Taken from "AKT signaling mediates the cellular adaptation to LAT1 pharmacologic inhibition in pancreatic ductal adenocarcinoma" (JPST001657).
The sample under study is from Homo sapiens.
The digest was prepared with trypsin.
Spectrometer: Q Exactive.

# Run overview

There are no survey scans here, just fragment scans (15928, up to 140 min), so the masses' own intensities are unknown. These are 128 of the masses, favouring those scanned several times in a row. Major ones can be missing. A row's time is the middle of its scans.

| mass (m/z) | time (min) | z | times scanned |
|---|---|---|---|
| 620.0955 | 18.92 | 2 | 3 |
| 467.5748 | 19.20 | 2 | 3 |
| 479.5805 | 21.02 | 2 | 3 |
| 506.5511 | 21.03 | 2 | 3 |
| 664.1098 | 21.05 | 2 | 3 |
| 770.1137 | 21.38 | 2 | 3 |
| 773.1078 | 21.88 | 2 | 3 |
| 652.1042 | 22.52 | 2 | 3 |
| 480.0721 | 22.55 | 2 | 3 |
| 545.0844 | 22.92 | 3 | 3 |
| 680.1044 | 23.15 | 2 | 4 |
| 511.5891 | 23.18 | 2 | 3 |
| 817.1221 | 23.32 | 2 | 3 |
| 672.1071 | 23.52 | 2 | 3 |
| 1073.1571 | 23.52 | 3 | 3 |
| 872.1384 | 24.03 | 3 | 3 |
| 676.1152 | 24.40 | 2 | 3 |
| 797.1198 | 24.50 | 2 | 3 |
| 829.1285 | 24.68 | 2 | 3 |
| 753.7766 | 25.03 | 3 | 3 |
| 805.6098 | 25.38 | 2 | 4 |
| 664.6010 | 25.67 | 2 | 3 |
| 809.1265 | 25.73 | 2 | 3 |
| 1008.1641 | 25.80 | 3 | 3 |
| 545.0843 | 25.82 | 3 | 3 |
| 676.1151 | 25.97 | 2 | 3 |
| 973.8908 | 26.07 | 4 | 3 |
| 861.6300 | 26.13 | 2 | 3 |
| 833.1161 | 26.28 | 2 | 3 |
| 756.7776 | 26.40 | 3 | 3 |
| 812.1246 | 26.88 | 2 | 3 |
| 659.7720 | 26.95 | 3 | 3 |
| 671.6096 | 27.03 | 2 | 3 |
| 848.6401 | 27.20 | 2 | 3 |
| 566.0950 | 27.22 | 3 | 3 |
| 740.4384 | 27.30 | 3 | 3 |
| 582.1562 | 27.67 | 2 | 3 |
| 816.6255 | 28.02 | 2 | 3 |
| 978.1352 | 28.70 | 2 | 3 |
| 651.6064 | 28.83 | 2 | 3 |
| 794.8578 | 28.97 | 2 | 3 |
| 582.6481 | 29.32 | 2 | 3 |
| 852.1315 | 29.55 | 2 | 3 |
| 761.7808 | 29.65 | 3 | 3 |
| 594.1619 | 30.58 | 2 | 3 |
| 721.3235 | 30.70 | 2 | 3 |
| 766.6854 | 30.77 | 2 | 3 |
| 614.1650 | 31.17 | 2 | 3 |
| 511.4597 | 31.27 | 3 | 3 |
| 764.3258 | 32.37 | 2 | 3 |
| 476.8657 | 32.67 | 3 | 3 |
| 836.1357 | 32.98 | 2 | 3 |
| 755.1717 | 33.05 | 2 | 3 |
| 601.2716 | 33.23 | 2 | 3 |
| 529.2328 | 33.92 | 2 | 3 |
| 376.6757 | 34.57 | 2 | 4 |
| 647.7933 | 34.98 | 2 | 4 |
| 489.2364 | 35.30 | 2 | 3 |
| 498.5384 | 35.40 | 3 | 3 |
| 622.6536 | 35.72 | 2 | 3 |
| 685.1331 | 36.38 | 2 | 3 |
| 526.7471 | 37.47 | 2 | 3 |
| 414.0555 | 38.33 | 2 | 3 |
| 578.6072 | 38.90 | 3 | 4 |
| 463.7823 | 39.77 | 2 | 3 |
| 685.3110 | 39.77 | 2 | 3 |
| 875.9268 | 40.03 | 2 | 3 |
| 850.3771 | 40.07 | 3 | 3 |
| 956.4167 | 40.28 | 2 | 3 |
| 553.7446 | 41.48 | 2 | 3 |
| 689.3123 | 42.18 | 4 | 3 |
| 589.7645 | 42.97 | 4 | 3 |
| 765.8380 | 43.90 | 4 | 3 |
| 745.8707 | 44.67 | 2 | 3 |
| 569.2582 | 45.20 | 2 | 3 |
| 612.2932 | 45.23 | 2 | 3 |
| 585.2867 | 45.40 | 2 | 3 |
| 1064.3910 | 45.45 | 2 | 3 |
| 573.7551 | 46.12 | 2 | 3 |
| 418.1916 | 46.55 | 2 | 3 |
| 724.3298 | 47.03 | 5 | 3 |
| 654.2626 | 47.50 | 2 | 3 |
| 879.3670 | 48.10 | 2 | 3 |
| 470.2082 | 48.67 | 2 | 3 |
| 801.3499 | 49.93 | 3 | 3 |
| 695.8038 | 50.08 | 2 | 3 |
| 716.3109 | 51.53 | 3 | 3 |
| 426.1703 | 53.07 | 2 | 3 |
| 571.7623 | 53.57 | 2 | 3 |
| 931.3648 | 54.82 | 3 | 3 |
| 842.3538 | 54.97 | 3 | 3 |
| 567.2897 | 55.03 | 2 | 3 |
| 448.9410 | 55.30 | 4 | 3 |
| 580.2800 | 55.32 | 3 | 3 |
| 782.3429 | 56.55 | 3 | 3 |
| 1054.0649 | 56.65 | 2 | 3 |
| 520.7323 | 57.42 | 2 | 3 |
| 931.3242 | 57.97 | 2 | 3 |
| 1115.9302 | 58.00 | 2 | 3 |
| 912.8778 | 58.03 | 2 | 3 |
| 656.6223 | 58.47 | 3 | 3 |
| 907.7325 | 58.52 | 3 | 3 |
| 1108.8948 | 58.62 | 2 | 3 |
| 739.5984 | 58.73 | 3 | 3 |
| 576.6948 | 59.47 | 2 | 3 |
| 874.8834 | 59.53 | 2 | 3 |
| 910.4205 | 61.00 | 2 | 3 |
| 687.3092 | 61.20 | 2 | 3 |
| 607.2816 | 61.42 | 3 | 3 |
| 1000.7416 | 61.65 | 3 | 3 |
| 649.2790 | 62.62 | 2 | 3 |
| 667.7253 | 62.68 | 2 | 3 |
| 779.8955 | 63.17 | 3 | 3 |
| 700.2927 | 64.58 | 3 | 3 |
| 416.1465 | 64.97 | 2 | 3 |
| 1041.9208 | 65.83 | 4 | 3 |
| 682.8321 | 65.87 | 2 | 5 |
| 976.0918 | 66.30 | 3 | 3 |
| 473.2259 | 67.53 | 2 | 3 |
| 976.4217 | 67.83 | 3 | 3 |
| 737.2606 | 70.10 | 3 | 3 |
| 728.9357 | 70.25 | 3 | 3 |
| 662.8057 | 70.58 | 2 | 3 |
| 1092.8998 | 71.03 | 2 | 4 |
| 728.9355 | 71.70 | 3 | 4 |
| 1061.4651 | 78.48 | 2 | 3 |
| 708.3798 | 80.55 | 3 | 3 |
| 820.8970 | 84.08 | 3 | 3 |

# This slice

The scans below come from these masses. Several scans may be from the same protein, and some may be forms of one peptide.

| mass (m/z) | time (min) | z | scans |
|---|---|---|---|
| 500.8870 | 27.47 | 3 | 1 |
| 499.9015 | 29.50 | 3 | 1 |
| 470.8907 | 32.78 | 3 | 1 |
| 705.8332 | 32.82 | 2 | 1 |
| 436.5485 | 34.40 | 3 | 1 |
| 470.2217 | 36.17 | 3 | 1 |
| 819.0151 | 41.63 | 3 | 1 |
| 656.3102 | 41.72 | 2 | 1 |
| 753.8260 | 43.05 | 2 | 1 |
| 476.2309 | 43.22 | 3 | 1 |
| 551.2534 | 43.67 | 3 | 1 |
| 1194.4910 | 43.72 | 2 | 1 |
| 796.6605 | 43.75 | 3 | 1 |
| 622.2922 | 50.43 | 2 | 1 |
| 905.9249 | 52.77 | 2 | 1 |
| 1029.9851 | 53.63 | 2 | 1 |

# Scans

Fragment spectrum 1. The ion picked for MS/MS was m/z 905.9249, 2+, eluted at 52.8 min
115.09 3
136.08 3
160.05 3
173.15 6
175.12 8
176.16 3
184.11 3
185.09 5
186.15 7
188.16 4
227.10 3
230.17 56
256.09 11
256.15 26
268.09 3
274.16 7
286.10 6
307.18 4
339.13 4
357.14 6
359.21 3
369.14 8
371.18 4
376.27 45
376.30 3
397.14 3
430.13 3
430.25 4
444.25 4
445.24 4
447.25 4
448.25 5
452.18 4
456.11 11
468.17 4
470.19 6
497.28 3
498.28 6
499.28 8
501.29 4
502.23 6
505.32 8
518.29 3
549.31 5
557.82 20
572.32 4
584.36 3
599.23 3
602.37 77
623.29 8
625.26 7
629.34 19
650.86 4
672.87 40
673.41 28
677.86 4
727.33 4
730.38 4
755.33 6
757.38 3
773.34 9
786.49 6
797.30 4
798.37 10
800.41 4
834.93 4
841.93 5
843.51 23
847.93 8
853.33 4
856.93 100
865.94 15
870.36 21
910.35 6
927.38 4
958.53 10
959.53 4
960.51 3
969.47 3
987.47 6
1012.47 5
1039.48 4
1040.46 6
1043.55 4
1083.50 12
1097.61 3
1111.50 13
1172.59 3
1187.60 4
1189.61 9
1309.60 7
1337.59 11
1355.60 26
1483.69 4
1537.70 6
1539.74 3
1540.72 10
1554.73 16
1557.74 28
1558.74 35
Peak labels: 185.09 [b2] | 227.10 [int. PE] | 230.17 [whole tag] | 369.14 [b4-H3PO4] | 376.27 [y1] | 470.19 [b5-H3PO4] | 502.23 [int. DTER] | 505.32 [y2] | 549.31 [y8-NH3++] | 557.82 [y8++] | 584.36 [y3-H2O] | 599.23 [b6-H3PO4] | 602.37 [y3] | 672.87 [y10++] | 673.41 [y4] | 730.38 [y11++] | 755.33 [b7-H3PO4] | 786.49 [y5] | 800.41 [y13-H3PO4++] | 843.51 [y6] | 856.93 [parent-H3PO4++] | 870.36 [b8-H3PO4] | 927.38 [b9-H3PO4] | 958.53 [y7] | 1040.46 [b10-H3PO4] | 1097.61 [y8-NH3] | 1111.50 [b11-H3PO4] | 1337.59 [b13-H3PO4]
Best match: [+42.0106]-AAS[+79.9663]DTERDGLAPEK[+229.1629]
Estimated confidence: 95%
Protein: Arginine/serine-rich coiled-coil protein 2 (RSRC2, Q7L4I2)

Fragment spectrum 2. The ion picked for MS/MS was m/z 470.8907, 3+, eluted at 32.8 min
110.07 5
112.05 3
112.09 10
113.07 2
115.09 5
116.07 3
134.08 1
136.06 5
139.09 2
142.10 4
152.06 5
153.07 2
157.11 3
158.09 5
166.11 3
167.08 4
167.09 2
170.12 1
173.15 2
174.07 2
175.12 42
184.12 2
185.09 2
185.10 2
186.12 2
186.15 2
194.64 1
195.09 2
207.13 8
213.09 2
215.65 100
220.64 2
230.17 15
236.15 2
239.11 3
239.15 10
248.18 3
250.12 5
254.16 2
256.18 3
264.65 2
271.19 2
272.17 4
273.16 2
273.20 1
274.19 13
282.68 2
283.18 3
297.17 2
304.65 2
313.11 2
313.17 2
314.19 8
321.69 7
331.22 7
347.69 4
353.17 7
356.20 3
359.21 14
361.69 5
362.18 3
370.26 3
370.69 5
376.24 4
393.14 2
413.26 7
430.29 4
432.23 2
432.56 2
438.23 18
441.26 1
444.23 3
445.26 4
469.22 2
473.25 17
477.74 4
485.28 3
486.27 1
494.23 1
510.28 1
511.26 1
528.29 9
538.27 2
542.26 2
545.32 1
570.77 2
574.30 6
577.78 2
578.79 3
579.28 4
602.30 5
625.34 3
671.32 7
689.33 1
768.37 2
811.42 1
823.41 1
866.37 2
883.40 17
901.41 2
Peak labels: 112.09 [imm R-NH3] | 157.11 [y1-H2O] | 158.09 [y1-NH3] | 166.11 [y2++] | 175.12 [y1] | 185.09 [int. PD-CO] | 207.13 [y3-NH3++] | 213.09 [int. PD] | 215.65 [y3++] | 230.17 [whole tag] | 256.18 [int. VR] | 264.65 [y4-NH3++] | 273.16 [y4++] | 313.17 [y5-NH3++] | 314.19 [y2-NH3] | 321.69 [y5++] | 331.22 [y2] | 356.20 [y6-H3PO4++] | 359.21 [b1] | 413.26 [y3-NH3] | 430.29 [y3] | 438.23 [parent-H3PO4+++] | 445.26 [a2] | 473.25 [b2] | 477.74 [y8-H3PO4++] | 528.29 [y4-NH3] | 545.32 [y4] | 574.30 [a3] | 602.30 [b3] | 625.34 [y5-NH3] | 671.32 [b4-H3PO4] | 768.37 [b5-H3PO4] | 883.40 [b6-H3PO4]
Best match: [+229.1629]-ENES[+79.9663]PDVRR
Estimated confidence: 99%
Protein: THO complex subunit 1 (THOC1, Q96FV9)

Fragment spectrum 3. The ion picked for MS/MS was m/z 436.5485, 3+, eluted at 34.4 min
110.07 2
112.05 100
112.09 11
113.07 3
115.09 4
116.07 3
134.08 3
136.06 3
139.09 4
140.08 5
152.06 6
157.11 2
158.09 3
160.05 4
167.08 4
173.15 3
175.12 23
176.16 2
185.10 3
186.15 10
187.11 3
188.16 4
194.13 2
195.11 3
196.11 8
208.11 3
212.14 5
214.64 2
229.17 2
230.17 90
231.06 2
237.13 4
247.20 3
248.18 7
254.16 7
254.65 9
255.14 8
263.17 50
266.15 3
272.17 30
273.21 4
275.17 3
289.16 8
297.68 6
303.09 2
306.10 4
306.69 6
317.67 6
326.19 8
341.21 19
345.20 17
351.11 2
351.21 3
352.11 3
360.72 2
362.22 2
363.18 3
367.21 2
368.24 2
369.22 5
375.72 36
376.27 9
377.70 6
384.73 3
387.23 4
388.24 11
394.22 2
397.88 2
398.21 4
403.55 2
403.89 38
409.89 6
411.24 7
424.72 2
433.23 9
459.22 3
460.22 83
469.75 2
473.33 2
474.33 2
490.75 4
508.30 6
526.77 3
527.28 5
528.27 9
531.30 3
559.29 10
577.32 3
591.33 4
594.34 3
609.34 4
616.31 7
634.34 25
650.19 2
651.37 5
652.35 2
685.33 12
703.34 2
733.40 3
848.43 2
Peak labels: 112.09 [imm R-NH3] | 157.11 [y1-H2O] | 158.09 [y1-NH3] | 175.12 [y1] | 214.64 [y3++] | 230.17 [whole tag] | 254.16 [y2-H2O] | 254.65 [y4-NH3++] | 255.14 [y2-NH3] | 263.17 [y4++] | 272.17 [y2] | 297.68 [y5-H3PO4++] | 326.19 [y6-H3PO4++] | 345.20 [b1] | 351.21 [int. PRP] | 375.72 [y7-H3PO4++] | 403.89 [parent-H3PO4+++] | 411.24 [y3-NH3] | 433.23 [y8-H3PO4++] | 460.22 [b2] | 469.75 [b7-H3PO4++] | 508.30 [y4-NH3] | 531.30 [a3] | 559.29 [b3] | 616.31 [b4] | 651.37 [y6-H3PO4] | 685.33 [b5-H3PO4]
Best match: [+229.1629]-DDVGS[+79.9663]PRPR
Estimated confidence: 99%
Protein: Ras-related protein Rab-34, isoform NARR (RAB34, P0DI83)

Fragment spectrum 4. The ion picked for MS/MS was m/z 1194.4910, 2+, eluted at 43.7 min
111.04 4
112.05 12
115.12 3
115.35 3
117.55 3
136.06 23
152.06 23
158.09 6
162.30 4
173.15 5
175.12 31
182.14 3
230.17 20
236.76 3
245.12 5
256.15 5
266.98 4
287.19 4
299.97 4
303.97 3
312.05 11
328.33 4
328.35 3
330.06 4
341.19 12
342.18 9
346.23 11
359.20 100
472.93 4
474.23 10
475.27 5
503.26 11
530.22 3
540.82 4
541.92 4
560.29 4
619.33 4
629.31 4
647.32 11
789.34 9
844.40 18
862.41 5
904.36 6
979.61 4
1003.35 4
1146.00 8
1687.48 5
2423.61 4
Peak labels: 158.09 [y1-NH3] | 175.12 [y1] | 230.17 [whole tag] | 245.12 [y2-NH3] | 287.19 [b1] | 341.19 [y3-H2O] | 342.18 [y3-NH3] | 346.23 [a2] | 359.20 [y3] | 474.23 [y4] | 475.27 [a3] | 503.26 [b3] | 560.29 [b4] | 619.33 [a5] | 629.31 [b5-H2O] | 647.32 [b5] | 789.34 [y7] | 844.40 [b7-H2O] | 862.41 [b7] | 904.36 [y8]
Best match: [+229.1629]-GSEGSQSPGSS[+79.9663]VDDAEDDPSR
Estimated confidence: 45%
Not ruled out: [+229.1629]-GSEGSQSPGS[+79.9663]SVDDAEDDPSR, probability 45%; [+229.1629]-GSEGSQS[+79.9663]PGSSVDDAEDDPSR, probability 5%
Localization is not certain.
Protein: Zinc finger protein ZFPM1 (ZFPM1, Q8IX07)

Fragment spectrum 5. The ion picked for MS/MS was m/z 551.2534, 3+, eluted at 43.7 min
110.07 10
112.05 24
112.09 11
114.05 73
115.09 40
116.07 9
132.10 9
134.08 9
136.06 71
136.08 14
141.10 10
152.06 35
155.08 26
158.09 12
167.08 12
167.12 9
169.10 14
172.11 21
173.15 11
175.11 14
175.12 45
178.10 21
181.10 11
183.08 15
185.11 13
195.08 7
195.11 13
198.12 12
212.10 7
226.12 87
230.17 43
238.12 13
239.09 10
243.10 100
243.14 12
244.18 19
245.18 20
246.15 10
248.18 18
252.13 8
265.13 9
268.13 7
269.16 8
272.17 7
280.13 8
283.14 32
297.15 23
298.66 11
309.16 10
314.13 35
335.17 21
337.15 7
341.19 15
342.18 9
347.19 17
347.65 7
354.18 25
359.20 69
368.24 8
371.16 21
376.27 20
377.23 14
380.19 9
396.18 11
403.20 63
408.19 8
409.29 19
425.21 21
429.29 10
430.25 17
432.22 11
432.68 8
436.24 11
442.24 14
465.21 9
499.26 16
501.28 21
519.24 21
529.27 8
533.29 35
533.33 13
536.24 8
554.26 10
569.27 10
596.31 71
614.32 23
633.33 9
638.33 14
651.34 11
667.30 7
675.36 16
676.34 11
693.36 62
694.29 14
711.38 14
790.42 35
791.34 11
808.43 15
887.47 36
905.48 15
Peak labels: 112.09 [imm R-NH3] | 114.05 [b1] | 158.09 [y1-NH3] | 175.12 [y1] | 226.12 [int. AGP] | 243.10 [b2] | 252.13 [int. PPG] | 283.14 [int. GPQ] | 297.15 [int. PQA] | 298.66 [y6-H3PO4++] | 314.13 [b3] | 341.19 [y3-H2O] | 342.18 [y3-NH3] | 347.19 [y7-H3PO4++] | 347.65 [y6++] | 354.18 [int. AGPQ] | 359.20 [y3] | 371.16 [b4] | 396.18 [y7++] | 442.24 [y4-H3PO4] | 499.26 [y5-H3PO4] | 596.31 [y6-H3PO4] | 667.30 [b7] | 693.36 [y7-H3PO4] | 694.29 [y6] | 790.42 [y8-H3PO4] | 791.34 [y7] | 887.47 [y9-H3PO4]
Best match: [+42.0106]-AEAGPQAPPPPGT[+79.9663]PSR
Estimated confidence: 99%
Protein: Transcription factor E2F4 (E2F4, Q16254)

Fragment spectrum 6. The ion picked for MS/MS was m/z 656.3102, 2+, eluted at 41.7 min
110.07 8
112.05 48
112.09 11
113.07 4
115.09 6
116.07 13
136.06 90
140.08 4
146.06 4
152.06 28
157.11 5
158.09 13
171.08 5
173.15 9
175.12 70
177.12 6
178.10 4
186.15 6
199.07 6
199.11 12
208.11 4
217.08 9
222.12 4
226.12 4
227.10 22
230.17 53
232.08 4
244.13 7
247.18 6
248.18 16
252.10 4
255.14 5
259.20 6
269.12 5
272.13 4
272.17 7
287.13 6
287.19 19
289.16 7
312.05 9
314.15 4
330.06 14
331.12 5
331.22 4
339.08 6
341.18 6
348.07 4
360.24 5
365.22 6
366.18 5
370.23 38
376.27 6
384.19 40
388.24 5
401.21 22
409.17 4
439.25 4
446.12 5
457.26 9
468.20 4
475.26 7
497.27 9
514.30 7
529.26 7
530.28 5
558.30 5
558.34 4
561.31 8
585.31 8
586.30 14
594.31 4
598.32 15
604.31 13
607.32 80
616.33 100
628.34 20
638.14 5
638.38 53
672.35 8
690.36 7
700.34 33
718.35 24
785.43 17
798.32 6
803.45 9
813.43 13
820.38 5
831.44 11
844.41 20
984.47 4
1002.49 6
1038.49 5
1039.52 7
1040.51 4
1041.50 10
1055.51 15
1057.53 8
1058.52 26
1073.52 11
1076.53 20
Peak labels: 112.09 [imm R-NH3] | 157.11 [y1-H2O] | 158.09 [y1-NH3] | 175.12 [y1] | 230.17 [whole tag] | 259.20 [a1] | 287.13 [y2-NH3] | 287.19 [b1] | 331.12 [int. SEN] | 370.23 [b2-H3PO4] | 384.19 [y3-NH3] | 401.21 [y3] | 457.26 [b3-H3PO4] | 468.20 [b2] | 497.27 [y4-NH3] | 514.30 [y4] | 586.30 [b4-H3PO4] | 607.32 [parent-H3PO4++] | 628.34 [y5] | 700.34 [b5-H3PO4] | 798.32 [b5] | 813.43 [b6-H3PO4] | 844.41 [y7] | 1039.52 [b8-H3PO4]
Best match: [+229.1629]-GT[+79.9663]SENLPER
Estimated confidence: 98%
Protein: Large neutral amino acids transporter small subunit 3 (SLC43A1, O75387)

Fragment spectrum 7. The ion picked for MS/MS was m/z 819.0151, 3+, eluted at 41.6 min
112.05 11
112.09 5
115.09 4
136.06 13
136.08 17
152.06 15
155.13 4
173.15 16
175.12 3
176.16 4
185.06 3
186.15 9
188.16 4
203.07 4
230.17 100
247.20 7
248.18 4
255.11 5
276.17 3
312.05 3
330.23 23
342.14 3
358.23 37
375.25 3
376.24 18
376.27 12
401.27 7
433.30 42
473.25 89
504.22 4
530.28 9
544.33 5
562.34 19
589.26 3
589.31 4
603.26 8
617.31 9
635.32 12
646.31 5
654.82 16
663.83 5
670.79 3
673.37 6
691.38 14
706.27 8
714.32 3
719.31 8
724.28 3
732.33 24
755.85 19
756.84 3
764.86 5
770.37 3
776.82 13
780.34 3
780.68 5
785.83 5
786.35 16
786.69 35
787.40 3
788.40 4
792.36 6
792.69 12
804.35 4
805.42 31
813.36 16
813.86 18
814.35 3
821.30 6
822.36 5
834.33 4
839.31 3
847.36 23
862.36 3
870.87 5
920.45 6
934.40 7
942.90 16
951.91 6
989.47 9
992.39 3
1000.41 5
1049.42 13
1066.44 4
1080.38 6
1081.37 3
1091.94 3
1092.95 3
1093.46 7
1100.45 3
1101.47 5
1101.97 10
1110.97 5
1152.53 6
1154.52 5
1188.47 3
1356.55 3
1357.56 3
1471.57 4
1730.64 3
Peak labels: no ion series assigned
Best match: no peptide assigned

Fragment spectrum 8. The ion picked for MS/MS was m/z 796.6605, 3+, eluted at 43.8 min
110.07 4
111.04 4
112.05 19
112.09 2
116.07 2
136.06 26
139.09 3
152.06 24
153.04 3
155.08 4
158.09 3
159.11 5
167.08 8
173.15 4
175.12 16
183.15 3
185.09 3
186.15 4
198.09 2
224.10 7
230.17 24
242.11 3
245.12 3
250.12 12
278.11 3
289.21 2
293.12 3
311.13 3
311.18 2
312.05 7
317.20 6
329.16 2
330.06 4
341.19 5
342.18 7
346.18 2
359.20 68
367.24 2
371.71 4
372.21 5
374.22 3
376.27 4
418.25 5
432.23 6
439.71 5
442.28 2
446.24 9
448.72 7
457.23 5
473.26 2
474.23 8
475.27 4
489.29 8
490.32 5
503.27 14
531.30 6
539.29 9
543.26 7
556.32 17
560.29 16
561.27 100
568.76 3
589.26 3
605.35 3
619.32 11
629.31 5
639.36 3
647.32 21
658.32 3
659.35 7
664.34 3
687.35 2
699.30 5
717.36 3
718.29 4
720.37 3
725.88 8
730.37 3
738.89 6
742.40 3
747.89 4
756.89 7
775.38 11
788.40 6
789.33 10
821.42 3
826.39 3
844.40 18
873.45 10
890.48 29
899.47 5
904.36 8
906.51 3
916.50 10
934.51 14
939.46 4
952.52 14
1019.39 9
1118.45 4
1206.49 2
Peak labels: 112.09 [imm R-NH3] | 158.09 [y1-NH3] | 175.12 [y1] | 224.10 [int. PGS-H2O] | 230.17 [whole tag] | 242.11 [int. PGS] | 245.12 [y2-NH3] | 341.19 [y3-H2O] | 342.18 [y3-NH3] | 359.20 [y3] | 374.22 [b2] | 474.23 [y4] | 475.27 [a3] | 503.27 [b3] | 560.29 [b4] | 589.26 [y5] | 619.32 [a5] | 629.31 [b5-H2O] | 647.32 [b5] | 718.29 [y6] | 775.38 [b6] | 789.33 [y7] | 844.40 [b7-H3PO4] | 904.36 [y8] | 1019.39 [y9] | 1118.45 [y10]
Best match: [+229.1629]-GSEGSQS[+79.9663]PGSSVDDAEDDPSR
Estimated confidence: 90%
Protein: Zinc finger protein ZFPM1 (ZFPM1, Q8IX07)

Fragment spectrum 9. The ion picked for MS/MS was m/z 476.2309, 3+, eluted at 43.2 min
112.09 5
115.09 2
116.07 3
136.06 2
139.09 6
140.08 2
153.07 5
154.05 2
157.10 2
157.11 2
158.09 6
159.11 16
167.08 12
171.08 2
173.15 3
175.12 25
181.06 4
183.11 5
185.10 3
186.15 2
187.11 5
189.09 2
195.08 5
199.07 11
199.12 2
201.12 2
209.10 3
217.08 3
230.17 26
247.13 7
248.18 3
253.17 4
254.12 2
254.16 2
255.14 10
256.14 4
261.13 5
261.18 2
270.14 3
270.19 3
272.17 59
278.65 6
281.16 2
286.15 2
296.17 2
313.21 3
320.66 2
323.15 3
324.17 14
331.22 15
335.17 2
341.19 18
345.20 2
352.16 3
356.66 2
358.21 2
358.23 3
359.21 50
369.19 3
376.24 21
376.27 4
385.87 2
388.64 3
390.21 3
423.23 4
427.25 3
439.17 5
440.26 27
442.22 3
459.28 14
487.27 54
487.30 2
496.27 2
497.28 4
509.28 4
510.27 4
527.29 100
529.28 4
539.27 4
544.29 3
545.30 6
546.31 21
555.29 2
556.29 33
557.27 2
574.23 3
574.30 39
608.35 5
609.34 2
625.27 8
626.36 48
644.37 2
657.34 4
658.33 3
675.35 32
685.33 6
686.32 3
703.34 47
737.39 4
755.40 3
Peak labels: 112.09 [imm R-NH3] | 157.11 [y1-H2O] | 158.09 [y1-NH3] | 159.11 [int. VS-CO] | 175.12 [y1] | 187.11 [int. VS] | 189.09 [int. SE-CO] | 199.07 [int. SE-H2O] | 217.08 [int. SE] | 230.17 [whole tag] | 254.16 [y2-H2O] | 255.14 [y2-NH3] | 272.17 [y2] | 331.22 [a1] | 341.19 [y3-H3PO4] | 359.21 [b1] | 439.17 [y3] | 440.26 [y4-H3PO4] | 459.28 [a2] | 487.27 [b2] | 527.29 [y5-H3PO4] | 546.31 [a3] | 556.29 [b3-H2O] | 557.27 [b3-NH3] | 574.30 [b3] | 625.27 [y5] | 626.36 [y6-H3PO4] | 675.35 [a4] | 685.33 [b4-H2O] | 686.32 [b4-NH3] | 703.34 [b4] | 755.40 [y7-H3PO4]
Best match: [+229.1629]-EQSEVSVS[+79.9663]PR
Estimated confidence: 99%
Protein: Arginine/serine-rich coiled-coil protein 2 (RSRC2, Q7L4I2)

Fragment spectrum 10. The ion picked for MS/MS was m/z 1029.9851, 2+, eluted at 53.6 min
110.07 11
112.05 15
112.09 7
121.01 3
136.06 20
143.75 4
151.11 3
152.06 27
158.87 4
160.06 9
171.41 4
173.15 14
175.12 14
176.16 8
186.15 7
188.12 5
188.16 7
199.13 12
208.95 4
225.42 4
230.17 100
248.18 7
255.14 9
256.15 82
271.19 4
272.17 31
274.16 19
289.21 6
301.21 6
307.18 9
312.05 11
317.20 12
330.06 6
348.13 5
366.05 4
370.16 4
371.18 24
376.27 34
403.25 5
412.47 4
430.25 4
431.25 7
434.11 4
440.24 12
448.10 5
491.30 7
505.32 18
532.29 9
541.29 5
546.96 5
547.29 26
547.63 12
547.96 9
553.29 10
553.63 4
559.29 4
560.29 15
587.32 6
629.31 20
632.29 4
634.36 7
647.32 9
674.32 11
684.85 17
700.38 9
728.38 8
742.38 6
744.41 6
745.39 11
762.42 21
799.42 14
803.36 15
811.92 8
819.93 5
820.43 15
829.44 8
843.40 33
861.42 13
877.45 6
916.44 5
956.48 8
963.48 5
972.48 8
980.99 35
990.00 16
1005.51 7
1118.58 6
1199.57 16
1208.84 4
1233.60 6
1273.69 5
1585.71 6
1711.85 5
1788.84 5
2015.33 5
Peak labels: 230.17 [whole tag] | 289.21 [a1] | 317.20 [b1] | 376.27 [y1] | 403.25 [a2] | 431.25 [b2] | 505.32 [y2] | 532.29 [a3] | 560.29 [b3] | 629.31 [b4-H3PO4] | 634.36 [y3] | 728.38 [b5-H3PO4] | 744.41 [y4-H2O] | 745.39 [y4-NH3] | 762.42 [y4] | 843.40 [b6-H3PO4] | 877.45 [y5] | 956.48 [b7-H3PO4] | 980.99 [parent-H3PO4++] | 1005.51 [y6] | 1118.58 [y7] | 1199.57 [b9-H3PO4] | 1585.71 [b12-H3PO4]
Best match: [+229.1629]-SNES[+79.9663]VDIQDQEEK[+229.1629]
Estimated confidence: 99%
Protein: Telomere-associated protein RIF1 (RIF1, Q5UIP0)

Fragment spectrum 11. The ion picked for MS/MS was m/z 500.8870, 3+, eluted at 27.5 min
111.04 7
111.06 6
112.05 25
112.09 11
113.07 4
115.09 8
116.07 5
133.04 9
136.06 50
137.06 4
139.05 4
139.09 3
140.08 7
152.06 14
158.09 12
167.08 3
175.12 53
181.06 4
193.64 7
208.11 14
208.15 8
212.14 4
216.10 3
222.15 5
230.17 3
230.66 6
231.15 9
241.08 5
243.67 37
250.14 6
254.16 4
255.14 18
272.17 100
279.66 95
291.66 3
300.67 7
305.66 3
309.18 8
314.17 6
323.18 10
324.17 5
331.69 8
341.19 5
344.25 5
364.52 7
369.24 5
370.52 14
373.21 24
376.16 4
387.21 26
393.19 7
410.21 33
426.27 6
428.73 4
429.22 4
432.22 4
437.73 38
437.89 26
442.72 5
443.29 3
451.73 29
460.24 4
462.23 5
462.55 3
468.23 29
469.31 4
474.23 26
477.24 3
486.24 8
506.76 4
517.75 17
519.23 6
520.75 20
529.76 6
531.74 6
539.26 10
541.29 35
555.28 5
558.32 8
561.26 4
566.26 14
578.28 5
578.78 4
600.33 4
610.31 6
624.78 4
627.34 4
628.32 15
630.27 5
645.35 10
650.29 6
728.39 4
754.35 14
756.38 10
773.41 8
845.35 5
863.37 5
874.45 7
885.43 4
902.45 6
Peak labels: 112.09 [imm R-NH3] | 133.04 [imm C(cam)] | 158.09 [y1-NH3] | 175.12 [y1] | 193.64 [b1++] | 216.10 [int. SQ] | 222.15 [b2++] | 230.17 [whole tag] | 254.16 [y2-H2O] | 255.14 [y2-NH3] | 272.17 [y2] | 279.66 [b3++] | 314.17 [b4-H2O++] | 323.18 [b4++] | 341.19 [y3-H3PO4] | 387.21 [b5++] | 426.27 [b2-NH3] | 442.72 [b6-H2O++] | 443.29 [b2] | 451.73 [b6++] | 468.23 [parent-H3PO4+++] | 531.74 [b7++] | 541.29 [b3-NH3] | 558.32 [b3] | 566.26 [b8-H3PO4++] | 627.34 [b4-H2O] | 628.32 [b4-NH3] | 630.27 [y5-H3PO4] | 645.35 [b4] | 756.38 [b5-NH3] | 773.41 [b5] | 845.35 [y7-H3PO4] | 874.45 [a6] | 885.43 [b6-NH3] | 902.45 [b6]
Best match: [+229.1629]-RGDSQEC[+57.0215]S[+79.9663]PR
Estimated confidence: 99%
Protein: Chromatin assembly factor 1 subunit A (CHAF1A, Q13111)

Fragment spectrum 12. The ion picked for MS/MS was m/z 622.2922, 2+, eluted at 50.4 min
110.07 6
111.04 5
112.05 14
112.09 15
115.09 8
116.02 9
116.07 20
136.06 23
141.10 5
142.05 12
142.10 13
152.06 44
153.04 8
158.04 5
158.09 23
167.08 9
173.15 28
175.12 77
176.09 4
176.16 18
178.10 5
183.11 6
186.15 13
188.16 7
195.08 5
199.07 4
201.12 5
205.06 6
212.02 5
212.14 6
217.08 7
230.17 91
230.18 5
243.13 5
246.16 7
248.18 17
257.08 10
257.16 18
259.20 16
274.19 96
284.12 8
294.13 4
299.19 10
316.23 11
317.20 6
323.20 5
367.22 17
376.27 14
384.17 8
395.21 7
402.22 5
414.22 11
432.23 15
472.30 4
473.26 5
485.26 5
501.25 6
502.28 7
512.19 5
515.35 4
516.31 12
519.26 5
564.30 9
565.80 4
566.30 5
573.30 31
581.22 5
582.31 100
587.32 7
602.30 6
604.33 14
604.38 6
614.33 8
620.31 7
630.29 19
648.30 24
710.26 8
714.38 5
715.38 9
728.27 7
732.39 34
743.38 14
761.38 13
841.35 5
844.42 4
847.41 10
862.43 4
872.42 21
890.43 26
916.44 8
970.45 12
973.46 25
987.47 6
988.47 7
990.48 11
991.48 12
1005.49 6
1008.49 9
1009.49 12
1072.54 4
Peak labels: 112.09 [imm R-NH3] | 158.09 [y1-NH3] | 175.12 [y1] | 230.17 [whole tag] | 257.16 [y2-NH3] | 274.19 [y2] | 414.22 [b2-H3PO4] | 501.25 [b3-H3PO4] | 512.19 [b2] | 516.31 [y4] | 573.30 [parent-H3PO4++] | 581.22 [b3-H2O] | 630.29 [b4-H3PO4] | 710.26 [b4-H2O] | 714.38 [y6-H2O] | 728.27 [b4] | 732.39 [y6] | 743.38 [b5-H3PO4] | 841.35 [b5] | 847.41 [y7] | 872.42 [b6-H3PO4]
Best match: [+229.1629]-S[+79.9663]DSELEVR
Estimated confidence: 95%
Protein: Phosphatidate phosphatase LPIN3 (LPIN3, Q9BQK8)

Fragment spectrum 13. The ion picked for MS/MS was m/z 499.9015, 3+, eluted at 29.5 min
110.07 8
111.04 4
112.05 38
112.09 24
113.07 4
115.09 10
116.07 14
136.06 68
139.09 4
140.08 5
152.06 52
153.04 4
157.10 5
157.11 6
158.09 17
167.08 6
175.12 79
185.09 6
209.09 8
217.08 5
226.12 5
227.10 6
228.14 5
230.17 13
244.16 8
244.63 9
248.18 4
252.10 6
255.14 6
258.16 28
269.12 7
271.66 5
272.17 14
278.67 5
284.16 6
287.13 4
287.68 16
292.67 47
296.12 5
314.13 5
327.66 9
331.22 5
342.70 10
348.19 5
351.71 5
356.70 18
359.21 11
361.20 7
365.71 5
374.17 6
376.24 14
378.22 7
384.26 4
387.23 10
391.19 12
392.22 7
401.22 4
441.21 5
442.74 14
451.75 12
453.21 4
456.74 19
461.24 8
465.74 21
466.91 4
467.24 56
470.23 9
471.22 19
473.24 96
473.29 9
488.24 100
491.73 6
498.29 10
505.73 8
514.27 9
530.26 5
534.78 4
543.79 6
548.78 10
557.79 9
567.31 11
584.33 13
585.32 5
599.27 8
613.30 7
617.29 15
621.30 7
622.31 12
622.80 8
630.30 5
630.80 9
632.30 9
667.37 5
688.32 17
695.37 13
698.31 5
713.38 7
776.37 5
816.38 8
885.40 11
Peak labels: 112.09 [imm R-NH3] | 157.10 [int. PS-CO] | 157.11 [y1-H2O] | 158.09 [y1-NH3] | 167.08 [int. PS-H2O] | 175.12 [y1] | 185.09 [int. PS] | 209.09 [int. EP-H2O] | 217.08 [int. SE] | 227.10 [int. EP] | 230.17 [whole tag] | 244.63 [y4++] | 258.16 [b2++] | 287.13 [y2-NH3] | 292.67 [b3-H3PO4++] | 296.12 [int. EPS-H2O] | 314.13 [int. EPS] | 331.22 [a1] | 356.70 [b4-H3PO4++] | 359.21 [b1] | 374.17 [y3-NH3] | 391.19 [y3] | 392.22 [b5-H3PO4++] | 441.21 [b5++] | 456.74 [b6-H3PO4++] | 467.24 [parent-H3PO4+++] | 470.23 [y4-H2O] | 471.22 [y4-NH3] | 488.24 [y4] | 498.29 [b2-NH3] | 505.73 [b6++] | 548.78 [b8-H3PO4++] | 584.33 [b3-H3PO4] | 599.27 [y5-H2O] | 613.30 [b9-H3PO4++] | 617.29 [y5] | 688.32 [y6] | 816.38 [y7] | 885.40 [y8-H3PO4]
Best match: [+229.1629]-ERS[+79.9663]QAEPSER
Estimated confidence: 99%
Protein: U4/U6.U5 tri-snRNP-associated protein 1 (SART1, O43290)

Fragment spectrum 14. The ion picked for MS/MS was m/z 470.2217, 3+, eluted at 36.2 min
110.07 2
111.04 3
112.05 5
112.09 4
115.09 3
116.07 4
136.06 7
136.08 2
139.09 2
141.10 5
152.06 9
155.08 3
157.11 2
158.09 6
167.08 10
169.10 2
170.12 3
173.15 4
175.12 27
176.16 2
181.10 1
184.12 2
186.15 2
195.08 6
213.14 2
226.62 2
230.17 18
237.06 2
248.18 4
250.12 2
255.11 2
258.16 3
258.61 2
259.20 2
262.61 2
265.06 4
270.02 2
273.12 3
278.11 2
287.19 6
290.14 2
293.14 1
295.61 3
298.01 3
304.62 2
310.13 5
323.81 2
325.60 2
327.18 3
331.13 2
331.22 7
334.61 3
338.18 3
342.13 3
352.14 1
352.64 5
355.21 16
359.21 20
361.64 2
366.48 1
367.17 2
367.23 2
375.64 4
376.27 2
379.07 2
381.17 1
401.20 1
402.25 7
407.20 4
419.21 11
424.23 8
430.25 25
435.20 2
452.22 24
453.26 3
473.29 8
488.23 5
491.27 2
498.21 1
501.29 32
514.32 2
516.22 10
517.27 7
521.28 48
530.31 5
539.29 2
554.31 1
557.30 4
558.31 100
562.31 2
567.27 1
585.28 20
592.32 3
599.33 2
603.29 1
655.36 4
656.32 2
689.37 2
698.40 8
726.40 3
Peak labels: 112.09 [imm R-NH3] | 141.10 [int. PA-CO] | 155.08 [int. GP] | 157.11 [y1-H2O] | 158.09 [y1-NH3] | 169.10 [int. PA] | 175.12 [y1] | 230.17 [whole tag] | 237.06 [int. PS[+79.9663]-CO] | 258.16 [y2-CH4SO] | 265.06 [int. PS[+79.9663]] | 293.14 [y5-H3PO4++] | 310.13 [y5-CH4SO++] | 331.22 [a1] | 342.13 [y5++] | 355.21 [y3-CH4SO] | 359.21 [b1] | 401.20 [y3-H2O] | 402.25 [a2] | 419.21 [y3] | 430.25 [b2] | 473.29 [a3] | 488.23 [y4-H3PO4] | 501.29 [b3] | 530.31 [a4] | 558.31 [b4] | 585.28 [y5-H3PO4] | 655.36 [b5] | 656.32 [y6-H3PO4] | 698.40 [a6] | 726.40 [b6]
Best match: [+229.1629]-EAAGPAPS[+79.9663]PM[+15.9949]R
Estimated confidence: 99%
Protein: Cell division cycle protein 20 homolog (CDC20, Q12834)

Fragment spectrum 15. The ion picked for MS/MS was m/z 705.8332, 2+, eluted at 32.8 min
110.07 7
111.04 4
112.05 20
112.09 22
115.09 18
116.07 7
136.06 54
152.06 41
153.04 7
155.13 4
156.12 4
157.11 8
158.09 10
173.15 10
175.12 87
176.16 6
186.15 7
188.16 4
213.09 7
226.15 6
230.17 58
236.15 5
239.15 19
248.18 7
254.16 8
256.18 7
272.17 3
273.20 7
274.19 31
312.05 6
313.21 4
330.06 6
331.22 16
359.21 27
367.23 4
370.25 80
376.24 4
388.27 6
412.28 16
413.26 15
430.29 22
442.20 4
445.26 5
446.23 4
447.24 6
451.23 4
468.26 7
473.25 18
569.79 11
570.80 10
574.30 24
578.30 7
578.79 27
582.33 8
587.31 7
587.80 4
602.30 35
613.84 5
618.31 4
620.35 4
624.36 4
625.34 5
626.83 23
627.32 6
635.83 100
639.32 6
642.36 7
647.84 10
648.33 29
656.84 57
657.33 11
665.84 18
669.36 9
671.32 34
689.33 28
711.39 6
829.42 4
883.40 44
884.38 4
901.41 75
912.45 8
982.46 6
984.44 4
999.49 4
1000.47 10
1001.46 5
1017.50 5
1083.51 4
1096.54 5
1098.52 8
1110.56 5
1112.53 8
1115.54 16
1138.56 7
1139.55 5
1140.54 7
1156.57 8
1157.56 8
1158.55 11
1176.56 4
The same neutral mass as scan 2, at another charge and at about the same time. Shared peaks include scan 2's b1, b2, b3, y1, y2 and y3.
Peak labels: 112.09 [imm R-NH3] | 157.11 [y1-H2O] | 158.09 [y1-NH3] | 175.12 [y1] | 230.17 [whole tag] | 313.21 [y2-H2O] | 331.22 [y2] | 359.21 [b1] | 412.28 [y3-H2O] | 413.26 [y3-NH3] | 430.29 [y3] | 445.26 [a2] | 468.26 [int. PDVR] | 473.25 [b2] | 569.79 [b8-H3PO4++] | 574.30 [a3] | 602.30 [b3] | 624.36 [y5-H2O] | 625.34 [y5-NH3] | 642.36 [y5] | 656.84 [parent-H3PO4++] | 671.32 [b4-H3PO4] | 711.39 [y6-H3PO4] | 883.40 [b6-H3PO4] | 982.46 [b7-H3PO4] | 1138.56 [b8-H3PO4]
Best match: [+229.1629]-ENES[+79.9663]PDVRR
Estimated confidence: 99%
Protein: THO complex subunit 1 (THOC1, Q96FV9)

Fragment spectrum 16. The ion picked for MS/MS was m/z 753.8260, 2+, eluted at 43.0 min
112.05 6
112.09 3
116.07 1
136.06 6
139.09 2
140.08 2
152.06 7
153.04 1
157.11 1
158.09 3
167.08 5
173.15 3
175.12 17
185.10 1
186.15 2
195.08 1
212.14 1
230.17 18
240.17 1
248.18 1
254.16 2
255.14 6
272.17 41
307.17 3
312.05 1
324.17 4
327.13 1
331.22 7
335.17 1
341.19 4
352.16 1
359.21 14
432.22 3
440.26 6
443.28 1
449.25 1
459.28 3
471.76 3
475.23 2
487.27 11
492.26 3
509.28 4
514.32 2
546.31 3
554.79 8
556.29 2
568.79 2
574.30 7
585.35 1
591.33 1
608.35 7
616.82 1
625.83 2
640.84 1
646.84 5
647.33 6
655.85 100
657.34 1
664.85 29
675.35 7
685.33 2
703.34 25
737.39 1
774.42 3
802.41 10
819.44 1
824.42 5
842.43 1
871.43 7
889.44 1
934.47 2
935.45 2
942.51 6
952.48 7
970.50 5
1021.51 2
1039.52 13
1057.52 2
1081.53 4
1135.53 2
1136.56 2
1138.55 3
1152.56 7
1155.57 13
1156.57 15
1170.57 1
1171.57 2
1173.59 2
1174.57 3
Against scan 9, this peptide measures about 79.97 Da heavier. Shared peaks include that scan's b1, b2, b3, b4, y1 and y2.
Peak labels: 112.09 [imm R-NH3] | 157.11 [y1-H2O] | 158.09 [y1-NH3] | 175.12 [y1] | 230.17 [whole tag] | 254.16 [y2-H2O] | 255.14 [y2-NH3] | 272.17 [y2] | 331.22 [a1] | 341.19 [y3-H3PO4] | 359.21 [b1] | 440.26 [y4-H3PO4] | 459.28 [a2] | 487.27 [b2] | 546.31 [a3] | 556.29 [b3-H2O] | 574.30 [b3] | 675.35 [a4] | 685.33 [b4-H2O] | 703.34 [b4] | 774.42 [a5] | 802.41 [b5] | 871.43 [b6-H3PO4] | 970.50 [b7-H3PO4]
Best match: [+229.1629]-EQSEVS[+79.9663]VS[+79.9663]PR
Estimated confidence: 99%
Protein: Arginine/serine-rich coiled-coil protein 2 (RSRC2, Q7L4I2)

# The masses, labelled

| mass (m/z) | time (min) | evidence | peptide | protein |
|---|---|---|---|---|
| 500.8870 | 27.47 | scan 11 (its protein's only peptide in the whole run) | [+229.1629]-RGDSQEC[+57.0215]S[+79.9663]PR | CHAF1A (rests on one peptide) |
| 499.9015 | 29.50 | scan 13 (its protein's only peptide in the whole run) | [+229.1629]-ERS[+79.9663]QAEPSER | SART1 (rests on one peptide) |
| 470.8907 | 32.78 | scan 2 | [+229.1629]-ENES[+79.9663]PDVRR | THOC1 |
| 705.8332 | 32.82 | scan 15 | [+229.1629]-ENES[+79.9663]PDVRR | THOC1 |
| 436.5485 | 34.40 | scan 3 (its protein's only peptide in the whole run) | [+229.1629]-DDVGS[+79.9663]PRPR | RAB34 (rests on one peptide) |
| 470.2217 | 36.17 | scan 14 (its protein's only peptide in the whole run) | [+229.1629]-EAAGPAPS[+79.9663]PM[+15.9949]R | CDC20 (rests on one peptide) |
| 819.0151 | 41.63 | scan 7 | unlabelled | - |
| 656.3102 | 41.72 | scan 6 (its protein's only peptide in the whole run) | [+229.1629]-GT[+79.9663]SENLPER | SLC43A1 (rests on one peptide) |
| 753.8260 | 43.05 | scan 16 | [+229.1629]-EQSEVS[+79.9663]VS[+79.9663]PR | RSRC2 |
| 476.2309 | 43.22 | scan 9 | [+229.1629]-EQSEVSVS[+79.9663]PR | RSRC2 |
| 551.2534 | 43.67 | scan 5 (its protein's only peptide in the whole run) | [+42.0106]-AEAGPQAPPPPGT[+79.9663]PSR | E2F4 (rests on one peptide) |
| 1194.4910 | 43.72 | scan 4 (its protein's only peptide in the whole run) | [+229.1629]-GSEGSQSPGSS[+79.9663]VDDAEDDPSR (site uncertain) | ZFPM1 (rests on one peptide) |
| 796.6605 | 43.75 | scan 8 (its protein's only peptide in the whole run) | [+229.1629]-GSEGSQS[+79.9663]PGSSVDDAEDDPSR | ZFPM1 (rests on one peptide) |
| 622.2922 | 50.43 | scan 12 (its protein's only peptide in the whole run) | [+229.1629]-S[+79.9663]DSELEVR | LPIN3 (rests on one peptide) |
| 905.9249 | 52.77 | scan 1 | [+42.0106]-AAS[+79.9663]DTERDGLAPEK[+229.1629] | RSRC2 |
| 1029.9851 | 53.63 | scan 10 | [+229.1629]-SNES[+79.9663]VDIQDQEEK[+229.1629] | RIF1 |

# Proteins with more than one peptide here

- Scans 1, 9 and 16: 2 peptides of Arginine/serine-rich coiled-coil protein 2 (RSRC2, Q7L4I2). These scans cover residues 2-15 and 25-34 of its 434 residues.